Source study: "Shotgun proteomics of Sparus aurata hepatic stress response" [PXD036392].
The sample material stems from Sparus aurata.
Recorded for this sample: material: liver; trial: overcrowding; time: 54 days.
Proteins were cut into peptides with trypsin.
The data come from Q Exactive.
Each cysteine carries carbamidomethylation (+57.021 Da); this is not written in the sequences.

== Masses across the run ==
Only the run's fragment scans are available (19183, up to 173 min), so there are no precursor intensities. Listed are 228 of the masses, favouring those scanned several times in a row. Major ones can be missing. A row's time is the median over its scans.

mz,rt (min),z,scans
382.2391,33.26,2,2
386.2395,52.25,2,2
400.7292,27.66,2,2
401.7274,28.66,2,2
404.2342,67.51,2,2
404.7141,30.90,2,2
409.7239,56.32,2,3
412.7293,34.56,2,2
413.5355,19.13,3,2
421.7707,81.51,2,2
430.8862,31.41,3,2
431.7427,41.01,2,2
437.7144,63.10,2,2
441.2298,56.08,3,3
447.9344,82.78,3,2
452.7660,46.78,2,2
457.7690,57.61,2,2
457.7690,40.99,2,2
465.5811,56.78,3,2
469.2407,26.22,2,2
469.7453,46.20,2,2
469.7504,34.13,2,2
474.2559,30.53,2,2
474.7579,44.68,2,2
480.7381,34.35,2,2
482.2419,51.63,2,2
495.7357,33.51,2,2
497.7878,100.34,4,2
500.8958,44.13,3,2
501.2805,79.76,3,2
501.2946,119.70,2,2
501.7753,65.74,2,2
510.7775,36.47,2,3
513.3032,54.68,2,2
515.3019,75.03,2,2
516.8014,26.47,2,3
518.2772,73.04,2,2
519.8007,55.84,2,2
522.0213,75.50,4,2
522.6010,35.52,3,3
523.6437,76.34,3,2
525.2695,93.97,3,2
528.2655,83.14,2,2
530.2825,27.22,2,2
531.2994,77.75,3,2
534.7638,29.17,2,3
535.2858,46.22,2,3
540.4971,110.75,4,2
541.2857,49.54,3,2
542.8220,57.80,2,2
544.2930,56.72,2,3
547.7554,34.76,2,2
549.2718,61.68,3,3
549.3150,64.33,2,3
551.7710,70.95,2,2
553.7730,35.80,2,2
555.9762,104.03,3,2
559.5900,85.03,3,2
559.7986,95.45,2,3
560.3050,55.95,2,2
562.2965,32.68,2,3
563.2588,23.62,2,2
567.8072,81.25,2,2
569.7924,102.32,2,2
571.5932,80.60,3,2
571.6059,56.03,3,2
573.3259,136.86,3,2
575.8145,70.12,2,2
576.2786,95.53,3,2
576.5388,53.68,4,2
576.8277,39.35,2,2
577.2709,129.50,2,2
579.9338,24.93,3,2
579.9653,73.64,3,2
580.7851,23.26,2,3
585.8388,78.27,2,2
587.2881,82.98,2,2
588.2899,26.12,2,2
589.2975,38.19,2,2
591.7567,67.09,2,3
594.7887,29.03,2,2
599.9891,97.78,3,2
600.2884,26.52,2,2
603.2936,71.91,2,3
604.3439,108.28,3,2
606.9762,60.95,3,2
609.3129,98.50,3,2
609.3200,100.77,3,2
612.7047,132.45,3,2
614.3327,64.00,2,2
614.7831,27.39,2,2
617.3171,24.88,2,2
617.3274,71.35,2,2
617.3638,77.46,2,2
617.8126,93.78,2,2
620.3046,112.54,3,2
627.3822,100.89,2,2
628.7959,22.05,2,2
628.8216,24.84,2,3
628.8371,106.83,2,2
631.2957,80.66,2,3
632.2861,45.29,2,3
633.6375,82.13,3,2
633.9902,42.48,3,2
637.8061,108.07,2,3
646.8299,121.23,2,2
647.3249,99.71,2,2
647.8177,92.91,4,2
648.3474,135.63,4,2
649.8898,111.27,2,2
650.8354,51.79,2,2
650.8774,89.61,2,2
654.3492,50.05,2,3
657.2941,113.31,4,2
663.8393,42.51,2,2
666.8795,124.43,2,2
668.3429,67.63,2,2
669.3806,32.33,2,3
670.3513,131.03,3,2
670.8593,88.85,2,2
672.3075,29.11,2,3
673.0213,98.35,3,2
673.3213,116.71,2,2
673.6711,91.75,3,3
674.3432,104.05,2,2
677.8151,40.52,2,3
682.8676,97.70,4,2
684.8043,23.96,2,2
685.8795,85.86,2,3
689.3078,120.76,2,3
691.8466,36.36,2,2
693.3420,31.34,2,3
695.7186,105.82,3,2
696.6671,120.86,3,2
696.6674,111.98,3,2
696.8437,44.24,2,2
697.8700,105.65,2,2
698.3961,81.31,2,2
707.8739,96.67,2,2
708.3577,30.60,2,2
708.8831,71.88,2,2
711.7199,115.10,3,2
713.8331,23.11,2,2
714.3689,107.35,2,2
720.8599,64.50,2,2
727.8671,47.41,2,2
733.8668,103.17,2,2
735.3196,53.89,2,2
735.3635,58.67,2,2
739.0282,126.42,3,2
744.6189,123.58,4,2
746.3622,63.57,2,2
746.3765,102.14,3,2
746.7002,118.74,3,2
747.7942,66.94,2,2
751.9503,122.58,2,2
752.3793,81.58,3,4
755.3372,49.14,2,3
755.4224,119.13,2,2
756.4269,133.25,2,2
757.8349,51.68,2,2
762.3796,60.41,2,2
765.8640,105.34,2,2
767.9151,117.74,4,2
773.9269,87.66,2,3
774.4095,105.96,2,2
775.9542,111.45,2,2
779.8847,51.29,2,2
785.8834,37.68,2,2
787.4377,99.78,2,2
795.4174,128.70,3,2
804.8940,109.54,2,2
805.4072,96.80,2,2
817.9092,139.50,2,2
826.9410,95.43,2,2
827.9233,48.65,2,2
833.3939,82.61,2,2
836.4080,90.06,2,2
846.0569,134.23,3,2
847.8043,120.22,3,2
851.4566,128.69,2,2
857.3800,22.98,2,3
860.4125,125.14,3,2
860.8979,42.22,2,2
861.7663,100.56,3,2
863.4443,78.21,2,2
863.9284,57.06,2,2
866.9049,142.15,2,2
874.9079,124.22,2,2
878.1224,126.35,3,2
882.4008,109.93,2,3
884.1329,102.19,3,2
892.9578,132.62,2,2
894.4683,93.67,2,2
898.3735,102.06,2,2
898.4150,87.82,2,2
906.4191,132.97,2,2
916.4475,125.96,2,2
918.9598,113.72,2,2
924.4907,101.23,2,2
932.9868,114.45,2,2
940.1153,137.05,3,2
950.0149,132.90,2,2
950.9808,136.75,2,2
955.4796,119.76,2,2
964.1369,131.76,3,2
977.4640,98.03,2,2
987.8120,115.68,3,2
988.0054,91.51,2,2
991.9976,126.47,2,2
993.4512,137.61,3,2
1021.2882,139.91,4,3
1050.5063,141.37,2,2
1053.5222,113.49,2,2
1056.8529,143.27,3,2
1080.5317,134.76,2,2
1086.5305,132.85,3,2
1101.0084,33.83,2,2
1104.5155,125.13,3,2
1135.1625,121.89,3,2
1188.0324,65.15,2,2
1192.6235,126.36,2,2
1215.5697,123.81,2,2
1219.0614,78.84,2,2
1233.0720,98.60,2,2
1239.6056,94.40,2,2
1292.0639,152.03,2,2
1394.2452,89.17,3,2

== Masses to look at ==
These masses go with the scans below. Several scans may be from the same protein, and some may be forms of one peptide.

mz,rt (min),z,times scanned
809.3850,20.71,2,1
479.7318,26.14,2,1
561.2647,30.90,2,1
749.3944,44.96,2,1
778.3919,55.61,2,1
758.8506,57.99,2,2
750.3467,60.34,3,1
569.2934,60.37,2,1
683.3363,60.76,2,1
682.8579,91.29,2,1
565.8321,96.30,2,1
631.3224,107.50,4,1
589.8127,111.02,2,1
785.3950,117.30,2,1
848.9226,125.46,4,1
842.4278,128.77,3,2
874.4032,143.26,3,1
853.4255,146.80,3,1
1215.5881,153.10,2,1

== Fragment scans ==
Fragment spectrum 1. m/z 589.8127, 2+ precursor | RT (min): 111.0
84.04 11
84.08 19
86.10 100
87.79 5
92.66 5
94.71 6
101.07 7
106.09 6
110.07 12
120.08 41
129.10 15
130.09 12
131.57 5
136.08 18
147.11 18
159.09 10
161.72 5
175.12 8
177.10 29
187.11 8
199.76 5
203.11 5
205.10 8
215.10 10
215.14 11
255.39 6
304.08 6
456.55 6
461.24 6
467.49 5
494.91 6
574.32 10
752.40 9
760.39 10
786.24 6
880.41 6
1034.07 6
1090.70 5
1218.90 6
Interpreted peaks: 86.10 [imm. L/I]; 120.08 [imm. F]; 177.10 [a2]; 84.08 [imm. K-NH3]; 147.11 [y1]; 129.10 [y1-H2O]; 130.09 [y1-NH3]; 215.14 [IT internal]; 84.04 [imm. E-H2O]; 159.09 [imm. W]; 760.39 [y6]; 574.32 [y5]; 205.10 [b2]; 461.24 [y4]
Candidate: GFITWLNAEK
How sure: 99%
From: Ezrin a (EZR, A0A671WU50)

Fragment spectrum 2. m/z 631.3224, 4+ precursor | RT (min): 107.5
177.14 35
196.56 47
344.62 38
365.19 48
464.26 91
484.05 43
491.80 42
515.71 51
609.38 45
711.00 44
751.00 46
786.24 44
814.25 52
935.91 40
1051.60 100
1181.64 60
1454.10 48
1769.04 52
Interpreted peaks: 464.26 [b4]; 1181.64 [y11]; 365.19 [b3]
Candidate: HNLVQTEDSAVFMGPASIIVHEK
How sure: 60%
From: Elastase 2 like (LOC115584357, A0A671X6W7), if the peptide is right

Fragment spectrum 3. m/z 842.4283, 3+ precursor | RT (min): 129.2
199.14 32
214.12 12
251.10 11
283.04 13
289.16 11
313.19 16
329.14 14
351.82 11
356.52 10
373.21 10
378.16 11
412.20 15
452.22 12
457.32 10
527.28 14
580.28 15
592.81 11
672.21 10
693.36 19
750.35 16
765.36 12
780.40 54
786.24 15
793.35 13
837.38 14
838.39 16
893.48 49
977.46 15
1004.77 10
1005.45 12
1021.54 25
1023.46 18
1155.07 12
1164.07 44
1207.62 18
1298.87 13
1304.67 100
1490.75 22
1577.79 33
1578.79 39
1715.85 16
Interpreted peaks: 1304.67 [y10]; 780.40 [y6]; 893.48 [y7]; 1164.07 [y20++]; 1578.79 [y12 iso1]; 1577.79 [y12]; 199.14 [b2]; 1021.54 [y8]; 1490.75 [y11]; 693.36 [y5]; 1207.62 [y9]; 313.19 [b4]; 580.28 [y4]; 412.20 [PWQ internal]; 527.28 [b6]; 329.14 [DVN internal]; 214.12 [VN internal]; 452.22 [y3]; 1155.07 [y20-H2O++]; 289.16 [y2]
Candidate: VVGGVDVNAHSWPWQISLQYNR
How sure: 99%
From: Elastase 2 like (LOC115584357, A0A671X6W7)

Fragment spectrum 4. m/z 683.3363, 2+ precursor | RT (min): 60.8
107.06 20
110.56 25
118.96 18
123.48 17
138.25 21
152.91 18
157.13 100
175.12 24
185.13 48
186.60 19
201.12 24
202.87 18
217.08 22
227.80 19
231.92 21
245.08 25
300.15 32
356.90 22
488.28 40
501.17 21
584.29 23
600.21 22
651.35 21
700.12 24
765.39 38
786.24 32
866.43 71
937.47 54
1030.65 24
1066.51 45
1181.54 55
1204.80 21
Interpreted peaks: 157.13 [a2]; 866.43 [y7]; 1181.54 [y10]; 937.47 [y8]; 185.13 [b2]; 1066.51 [y9]; 488.28 [y4]; 765.39 [y6]; 300.15 [b3]; 245.08 [DE internal]; 175.12 [y1]; 217.08 [DE-CO internal]; 651.35 [y5]
Candidate: ALDEATNYALER
How sure: 99%
From: Medium-chain specific acyl-CoA dehydrogenase, mitochondrial (ACADM, A0A671WIF2)

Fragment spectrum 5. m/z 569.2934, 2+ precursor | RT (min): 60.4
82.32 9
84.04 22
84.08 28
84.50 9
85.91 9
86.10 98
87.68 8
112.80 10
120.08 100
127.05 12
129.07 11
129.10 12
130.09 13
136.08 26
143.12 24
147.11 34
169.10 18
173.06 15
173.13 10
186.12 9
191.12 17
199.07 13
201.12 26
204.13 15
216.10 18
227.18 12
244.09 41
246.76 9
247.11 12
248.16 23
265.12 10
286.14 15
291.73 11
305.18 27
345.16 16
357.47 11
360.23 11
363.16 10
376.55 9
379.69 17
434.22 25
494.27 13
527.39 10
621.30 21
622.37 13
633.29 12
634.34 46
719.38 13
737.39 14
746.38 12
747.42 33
Interpreted peaks: 120.08 [imm. F]; 86.10 [imm. L/I]; 634.34 [y6]; 244.09 [b3]; 147.11 [y1]; 747.42 [y7]; 84.08 [imm. K-NH3]; 305.18 [y3]; 201.12 [TV internal]; 434.22 [y4]; 84.04 [imm. E-H2O]; 216.10 [a3]; 204.13 [y2]; 173.06 [b2]; 130.09 [y1-NH3]; 129.10 [y1-H2O]; 173.13 [TV-CO internal]; 186.12 [y2-H2O]
Candidate: GDAFITVETGK
How sure: 99%
From: Proliferation-associated 2G4, b (pa2g4b, A0A671VN43)

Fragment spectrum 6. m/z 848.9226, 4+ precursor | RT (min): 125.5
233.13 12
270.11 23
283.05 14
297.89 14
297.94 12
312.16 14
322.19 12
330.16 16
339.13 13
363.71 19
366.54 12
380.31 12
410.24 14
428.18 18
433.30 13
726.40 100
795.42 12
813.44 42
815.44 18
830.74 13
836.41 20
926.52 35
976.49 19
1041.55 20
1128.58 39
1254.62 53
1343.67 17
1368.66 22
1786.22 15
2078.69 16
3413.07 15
Interpreted peaks: 726.40 [y6]; 813.44 [y7]; 1128.58 [y10]; 926.52 [y8]; 836.41 [y23+++]; 1041.55 [y9]; 363.71 [y6++]; 428.18 [b5-H2O]; 1343.67 [y12]; 330.16 [SEL internal]; 410.24 [PQAL internal]; 312.16 [SEL-H2O internal]; 795.42 [y7-H2O]; 322.19 [y2]
Candidate: ASASELVIDPQALVHDSQTSSQSDLSPGHLFR
How sure: 90%
From: Uridylate-specific endoribonuclease (ENDOU, A0A671TIF3)

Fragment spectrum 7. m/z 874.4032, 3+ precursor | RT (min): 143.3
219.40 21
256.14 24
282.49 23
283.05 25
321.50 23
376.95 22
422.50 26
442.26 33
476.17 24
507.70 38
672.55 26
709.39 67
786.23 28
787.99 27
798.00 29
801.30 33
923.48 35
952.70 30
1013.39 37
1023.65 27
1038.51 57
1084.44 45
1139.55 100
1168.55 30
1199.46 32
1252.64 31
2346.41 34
Interpreted peaks: 1139.55 [y10]; 709.39 [y6]; 1038.51 [y9]; 923.48 [y8]; 1252.64 [y11]; 1168.55 [y21++]
Candidate: VADPWGGSHMMEALTDDVYNTALK
How sure: 90%
From: Methylmalonyl-CoA mutase, mitochondrial (MMUT, A0A671UGK9)

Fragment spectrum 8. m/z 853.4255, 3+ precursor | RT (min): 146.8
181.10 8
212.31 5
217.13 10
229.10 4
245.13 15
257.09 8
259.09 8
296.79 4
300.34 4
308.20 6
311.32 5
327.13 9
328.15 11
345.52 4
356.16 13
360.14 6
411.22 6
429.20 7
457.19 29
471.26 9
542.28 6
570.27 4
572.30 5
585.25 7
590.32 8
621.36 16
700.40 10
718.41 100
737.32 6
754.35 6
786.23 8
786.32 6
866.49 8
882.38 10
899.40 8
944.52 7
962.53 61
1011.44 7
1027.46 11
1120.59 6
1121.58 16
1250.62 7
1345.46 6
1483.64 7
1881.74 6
Interpreted peaks: 718.41 [y6]; 962.53 [y8]; 457.19 [PTEE internal]; 621.36 [y5]; 245.13 [PF internal]; 1027.46 [b8]; 328.15 [PTE internal]; 217.13 [PF-CO internal]; 700.40 [y6-H2O]; 882.38 [b7-NH3]; 471.26 [PPLY internal]; 327.13 [PDN internal]; 259.09 [EE internal]; 899.40 [b7]; 944.52 [y8-H2O]; 1483.64 [b12]; 754.35 [PDNWLQ internal]; 786.32 [b6]; 360.14 [TEE internal]; 308.20 [PPL internal]; 411.22 [y3]; 570.27 [PTEEL internal]
Candidate: WSPDNWLQPTEELPFPPLYTK
How sure: 90%
From: Phytanoyl-CoA dioxygenase domain-containing protein 1 (PHYHD1, A0A671W6S3)

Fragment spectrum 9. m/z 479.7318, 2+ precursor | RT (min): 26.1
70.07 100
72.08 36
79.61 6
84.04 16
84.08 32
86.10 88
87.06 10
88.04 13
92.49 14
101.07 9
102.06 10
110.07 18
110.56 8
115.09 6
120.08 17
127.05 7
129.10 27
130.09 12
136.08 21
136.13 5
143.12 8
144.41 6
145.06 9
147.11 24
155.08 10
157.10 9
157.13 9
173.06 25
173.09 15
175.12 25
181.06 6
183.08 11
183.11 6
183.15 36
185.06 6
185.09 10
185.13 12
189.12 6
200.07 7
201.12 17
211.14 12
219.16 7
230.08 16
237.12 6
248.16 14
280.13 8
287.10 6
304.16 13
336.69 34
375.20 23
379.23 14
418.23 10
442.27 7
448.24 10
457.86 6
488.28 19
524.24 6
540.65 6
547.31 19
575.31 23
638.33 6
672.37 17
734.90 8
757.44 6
Interpreted peaks: none
Candidate: no confident match

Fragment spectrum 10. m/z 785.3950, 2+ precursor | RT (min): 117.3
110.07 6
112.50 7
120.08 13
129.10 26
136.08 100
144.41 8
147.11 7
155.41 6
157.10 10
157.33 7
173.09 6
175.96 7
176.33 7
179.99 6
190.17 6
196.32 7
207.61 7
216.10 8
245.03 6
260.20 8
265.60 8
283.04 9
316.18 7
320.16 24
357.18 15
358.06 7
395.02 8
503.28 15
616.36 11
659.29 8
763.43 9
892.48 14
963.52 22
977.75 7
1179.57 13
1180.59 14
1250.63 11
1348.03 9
Interpreted peaks: 136.08 [imm. Y]; 129.10 [a2]; 320.16 [b3]; 963.52 [y8]; 357.18 [LQD internal]; 503.28 [y4]; 892.48 [y7]; 1180.59 [y10 iso1]; 120.08 [imm. F]; 1179.57 [y10]; 616.36 [y5]; 1250.63 [y11]; 157.10 [b2]; 763.43 [y6]; 260.20 [y2]; 147.11 [y1]
Candidate: GVYASEAEFLQDLK
How sure: 99%
From: Uridylate-specific endoribonuclease (ENDOU, A0A671TIF3)

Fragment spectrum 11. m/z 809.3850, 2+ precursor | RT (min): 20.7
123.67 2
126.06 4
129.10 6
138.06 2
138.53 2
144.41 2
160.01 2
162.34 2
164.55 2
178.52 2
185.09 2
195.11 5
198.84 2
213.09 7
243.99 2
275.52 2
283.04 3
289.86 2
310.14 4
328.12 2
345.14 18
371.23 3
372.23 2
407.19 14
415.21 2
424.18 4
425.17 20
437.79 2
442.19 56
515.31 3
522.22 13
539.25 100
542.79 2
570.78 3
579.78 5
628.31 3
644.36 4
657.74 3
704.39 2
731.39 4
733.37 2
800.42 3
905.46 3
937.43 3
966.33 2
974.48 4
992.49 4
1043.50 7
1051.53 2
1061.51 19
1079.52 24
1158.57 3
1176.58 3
Interpreted peaks: 539.25 [y5]; 442.19 [y4]; 1079.52 [b11]; 425.17 [y4-NH3]; 1061.51 [b11-H2O]; 345.14 [y3]; 407.19 [PPPD internal]; 522.22 [y5-NH3]; 213.09 [PD internal]; 579.78 [b12-H2O++]; 195.11 [PP internal]; 731.39 [b7]; 424.18 [y4-H2O]; 310.14 [PPD internal]; 644.36 [b6]; 992.49 [b10]; 974.48 [b10-H2O]; 371.23 [b3]; 1176.58 [b12]; 628.31 [b13-H2O++]; 1158.57 [b12-H2O]; 800.42 [b8-H2O]; 905.46 [b9]; 1051.53 [a11]; 185.09 [SP internal]; 328.12 [y3-NH3]
Candidate: KLETATSSSSSPPPDN
How sure: 99%
From: RING-type E3 ubiquitin transferase (SYVN1, A0A671YAF3)

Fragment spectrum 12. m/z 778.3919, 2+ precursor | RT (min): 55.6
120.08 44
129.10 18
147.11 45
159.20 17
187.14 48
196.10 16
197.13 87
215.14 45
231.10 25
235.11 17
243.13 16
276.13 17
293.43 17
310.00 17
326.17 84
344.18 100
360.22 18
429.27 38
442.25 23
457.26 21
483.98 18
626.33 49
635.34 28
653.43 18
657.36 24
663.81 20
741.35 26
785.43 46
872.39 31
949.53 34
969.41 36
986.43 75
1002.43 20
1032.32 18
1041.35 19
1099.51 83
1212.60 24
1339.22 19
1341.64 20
Interpreted peaks: 344.18 [b3]; 197.13 [b2-H2O]; 326.17 [b3-H2O]; 1099.51 [y9]; 986.43 [y8]; 626.33 [y5]; 187.14 [a2]; 215.14 [b2]; 147.11 [y1]; 429.27 [a4]; 969.41 [y8-NH3]; 872.39 [y7]; 741.35 [y6]; 231.10 [TE internal]; 1212.60 [y10]; 457.26 [b4]; 1341.64 [y11]; 360.22 [y3]; 129.10 [y1-H2O]; 243.13 [EI internal]
Candidate: LTEIINMDHENVK
How sure: 99%
From: Glycerol-3-phosphate dehydrogenase [NAD(+)] (GPD1, A0A671W6R1)

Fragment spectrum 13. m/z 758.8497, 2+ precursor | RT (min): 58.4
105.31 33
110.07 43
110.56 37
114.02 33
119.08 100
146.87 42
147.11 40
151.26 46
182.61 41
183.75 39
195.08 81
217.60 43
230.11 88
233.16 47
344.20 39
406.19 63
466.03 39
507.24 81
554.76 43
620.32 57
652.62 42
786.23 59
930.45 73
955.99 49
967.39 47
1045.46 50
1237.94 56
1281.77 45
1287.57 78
Interpreted peaks: 230.11 [b2]; 507.24 [y5]; 1287.57 [y12]; 930.45 [y8]; 406.19 [y4]; 620.32 [y6]; 1045.46 [y9]; 147.11 [y1]
Candidate: TQGNADYFITSGDK
How sure: 99%
From: Phytanoyl-CoA dioxygenase domain-containing protein 1 (PHYHD1, A0A671W6S3)

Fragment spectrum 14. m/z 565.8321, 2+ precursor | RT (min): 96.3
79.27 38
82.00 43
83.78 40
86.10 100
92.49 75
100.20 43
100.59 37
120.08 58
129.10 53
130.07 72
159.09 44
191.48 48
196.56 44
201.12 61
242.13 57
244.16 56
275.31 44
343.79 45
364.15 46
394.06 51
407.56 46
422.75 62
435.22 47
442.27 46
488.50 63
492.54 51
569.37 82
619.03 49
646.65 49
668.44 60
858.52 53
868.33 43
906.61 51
Interpreted peaks: 86.10 [imm. L/I]; 569.37 [y5]; 201.12 [b2]; 668.44 [y6]; 120.08 [imm. F]; 364.15 [TDF internal]
Candidate: VTDFVILAPR
How sure: 90%
From: Ezrin a (EZR, A0A671WU50)

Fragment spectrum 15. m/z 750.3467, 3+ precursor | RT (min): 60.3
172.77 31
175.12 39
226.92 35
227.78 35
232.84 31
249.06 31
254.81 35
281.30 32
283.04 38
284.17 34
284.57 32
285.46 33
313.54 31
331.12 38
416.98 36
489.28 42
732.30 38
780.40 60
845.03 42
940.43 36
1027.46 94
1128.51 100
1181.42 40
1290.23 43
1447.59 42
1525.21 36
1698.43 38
Interpreted peaks: 1128.51 [y9]; 1027.46 [y8]; 780.40 [y6]; 489.28 [y4]; 175.12 [y1]; 331.12 [TND internal]; 940.43 [y7]
Candidate: GHVGPTETNDLTSCYQNSLR
How sure: 90%
From: Mono-ADP ribosylhydrolase 2 (macrod2, A0A671YPJ0)

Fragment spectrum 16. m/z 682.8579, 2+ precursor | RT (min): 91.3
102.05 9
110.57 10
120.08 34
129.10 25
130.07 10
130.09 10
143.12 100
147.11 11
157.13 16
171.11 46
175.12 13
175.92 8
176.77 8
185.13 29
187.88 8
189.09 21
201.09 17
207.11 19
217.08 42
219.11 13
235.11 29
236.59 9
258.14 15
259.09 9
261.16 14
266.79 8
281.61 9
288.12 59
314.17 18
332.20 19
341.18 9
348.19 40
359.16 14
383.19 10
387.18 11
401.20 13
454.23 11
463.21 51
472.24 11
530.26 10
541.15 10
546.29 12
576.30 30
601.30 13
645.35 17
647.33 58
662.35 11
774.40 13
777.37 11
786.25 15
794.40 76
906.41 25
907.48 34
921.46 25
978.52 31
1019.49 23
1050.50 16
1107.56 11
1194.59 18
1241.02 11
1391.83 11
Interpreted peaks: 143.12 [a2]; 794.40 [y7]; 288.12 [SEA internal]; 647.33 [y6]; 463.21 [y4]; 171.11 [b2]; 217.08 [SE internal]; 348.19 [y3]; 120.08 [imm. F]; 907.48 [y8]; 978.52 [y9]; 576.30 [y5]; 185.13 [AL internal]; 129.10 [y1-H2O]; 189.09 [SE-CO internal]; 332.20 [ALF internal]; 314.17 [EAL internal]; 1194.59 [y11]; 201.09 [EA internal]; 157.13 [AL-CO internal]; 258.14 [b3]; 261.16 [y2]; 219.11 [FA internal]; 401.20 [SEAL internal]; 777.37 [y7-NH3]; 147.11 [y1]; 387.18 [b4]; 1107.56 [y10]; 130.09 [y1-NH3]; 102.05 [imm. E]
Candidate: AVSEALFALDSNK
How sure: 99%
From: Uridylate-specific endoribonuclease (ENDOU, A0A671TIF3)

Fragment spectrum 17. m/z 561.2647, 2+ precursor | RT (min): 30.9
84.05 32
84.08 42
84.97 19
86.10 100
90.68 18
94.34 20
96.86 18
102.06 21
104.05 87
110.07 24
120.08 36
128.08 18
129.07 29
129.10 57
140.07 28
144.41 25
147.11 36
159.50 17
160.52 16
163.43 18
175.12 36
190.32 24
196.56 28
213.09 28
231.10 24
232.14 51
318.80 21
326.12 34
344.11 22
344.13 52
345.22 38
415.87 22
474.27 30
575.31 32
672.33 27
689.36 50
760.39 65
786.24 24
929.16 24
Interpreted peaks: 86.10 [imm. L/I]; 104.05 [imm. M]; 760.39 [y7]; 344.13 [b3-H2O]; 232.14 [y2]; 689.36 [y6]; 345.22 [y3]; 175.12 [y1]; 84.05 [imm. E-H2O]; 575.31 [y5]; 474.27 [y4]; 213.09 [b2-H2O]; 672.33 [y6-NH3]; 231.10 [b2]; 102.06 [a1]
Candidate: ETMANTELGR
How sure: 99%
From: Uridylate-specific endoribonuclease (ENDOU, A0A671TIF3)

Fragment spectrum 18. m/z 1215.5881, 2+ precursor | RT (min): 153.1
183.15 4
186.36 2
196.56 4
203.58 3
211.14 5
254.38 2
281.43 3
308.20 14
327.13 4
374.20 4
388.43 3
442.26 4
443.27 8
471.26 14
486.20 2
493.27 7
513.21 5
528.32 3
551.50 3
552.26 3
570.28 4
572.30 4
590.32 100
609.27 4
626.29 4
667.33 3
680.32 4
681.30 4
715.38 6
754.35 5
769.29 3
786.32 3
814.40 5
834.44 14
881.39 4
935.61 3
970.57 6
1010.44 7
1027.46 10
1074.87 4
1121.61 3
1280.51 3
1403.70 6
Against scan 8, the neutral mass is about 128.09 Da lighter. Shared peaks include that scan's b6 and b8. Shifted by that mass: scan 8's y5 to 493.27 (y4 here), y6 to 590.32 (y5 here), y8 to 834.44 (y7 here).
Interpreted peaks: 590.32 [y5]; 471.26 [PPLY internal]; 308.20 [PPL internal]; 834.44 [y7]; 1027.46 [b8]; 1010.44 [b8-NH3]; 493.27 [y4]; 1403.70 [y12]; 715.38 [PFPPLY internal]; 513.21 [PDNW internal]; 754.35 [PDNWLQ internal]; 211.14 [LP internal]; 327.13 [PDN internal]; 881.39 [b7-H2O]; 570.28 [PTEEL internal]; 626.29 [PDNWL internal]; 374.20 [PLY internal]; 572.30 [y5-H2O]; 183.15 [LP-CO internal]; 769.29 [b6-NH3]; 667.33 [PTEELP internal]; 786.32 [b6]; 486.20 [b4]
Candidate: WSPDNWLQPTEELPFPPLYT
How sure: 90%
From: Phytanoyl-CoA dioxygenase domain-containing protein 1 (PHYHD1, A0A671W6S3)

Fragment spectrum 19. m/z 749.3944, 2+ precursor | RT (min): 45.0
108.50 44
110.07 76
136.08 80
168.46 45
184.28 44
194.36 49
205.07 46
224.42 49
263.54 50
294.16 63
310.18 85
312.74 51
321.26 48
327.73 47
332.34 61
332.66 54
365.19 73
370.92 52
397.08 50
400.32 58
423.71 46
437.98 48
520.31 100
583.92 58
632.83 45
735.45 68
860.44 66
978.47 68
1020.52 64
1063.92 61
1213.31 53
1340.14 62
Interpreted peaks: 520.31 [y4]; 310.18 [y2]; 136.08 [imm. Y]; 110.07 [imm. H]; 365.19 [b4]; 978.47 [b9]; 1020.52 [y8]; 294.16 [b3]
Candidate: VGHALHAYEPLYK
How sure: 90%
From: Phytanoyl-CoA dioxygenase domain-containing protein 1 (PHYHD1, A0A671W6S3)

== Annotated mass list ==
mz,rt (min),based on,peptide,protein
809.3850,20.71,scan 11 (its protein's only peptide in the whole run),KLETATSSSSSPPPDN,SYVN1 (rests on one peptide)
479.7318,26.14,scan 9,unknown,-
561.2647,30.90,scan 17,ETMANTELGR,ENDOU
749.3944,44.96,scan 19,VGHALHAYEPLYK,PHYHD1
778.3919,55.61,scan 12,LTEIINMDHENVK,GPD1
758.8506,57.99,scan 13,TQGNADYFITSGDK,PHYHD1
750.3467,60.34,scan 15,GHVGPTETNDLTSCYQNSLR,macrod2
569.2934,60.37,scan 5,GDAFITVETGK,pa2g4b
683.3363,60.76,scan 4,ALDEATNYALER,ACADM
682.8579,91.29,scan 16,AVSEALFALDSNK,ENDOU
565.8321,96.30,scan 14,VTDFVILAPR,EZR
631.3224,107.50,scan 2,HNLVQTEDSAVFMGPASIIVHEK (uncertain),"Elastase 2 like (A0A671X6W7), if the peptide is right"
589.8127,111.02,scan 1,GFITWLNAEK,EZR
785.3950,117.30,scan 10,GVYASEAEFLQDLK,ENDOU
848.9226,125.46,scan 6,ASASELVIDPQALVHDSQTSSQSDLSPGHLFR,ENDOU
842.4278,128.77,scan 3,VVGGVDVNAHSWPWQISLQYNR,Elastase 2 like (A0A671X6W7)
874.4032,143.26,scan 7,VADPWGGSHMMEALTDDVYNTALK,MMUT
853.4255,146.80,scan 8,WSPDNWLQPTEELPFPPLYTK,PHYHD1
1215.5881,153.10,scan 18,WSPDNWLQPTEELPFPPLYT,PHYHD1

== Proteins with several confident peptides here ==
- Scans 1 and 14: 2 peptides of Ezrin a (EZR, A0A671WU50). These scans cover residues 88-97 and 298-307 of its 614 residues.
- Scans 6, 10, 16 and 17: 4 peptides of Uridylate-specific endoribonuclease (ENDOU, A0A671TIF3). These scans cover residues 130-174, 221-230 and 240-253 of its 400 residues.
- Scans 8, 13, 18 and 19: 4 peptides of Phytanoyl-CoA dioxygenase domain-containing protein 1 (PHYHD1, A0A671W6S3). These scans cover residues 77-90, 117-129 and 282-302 of its 302 residues.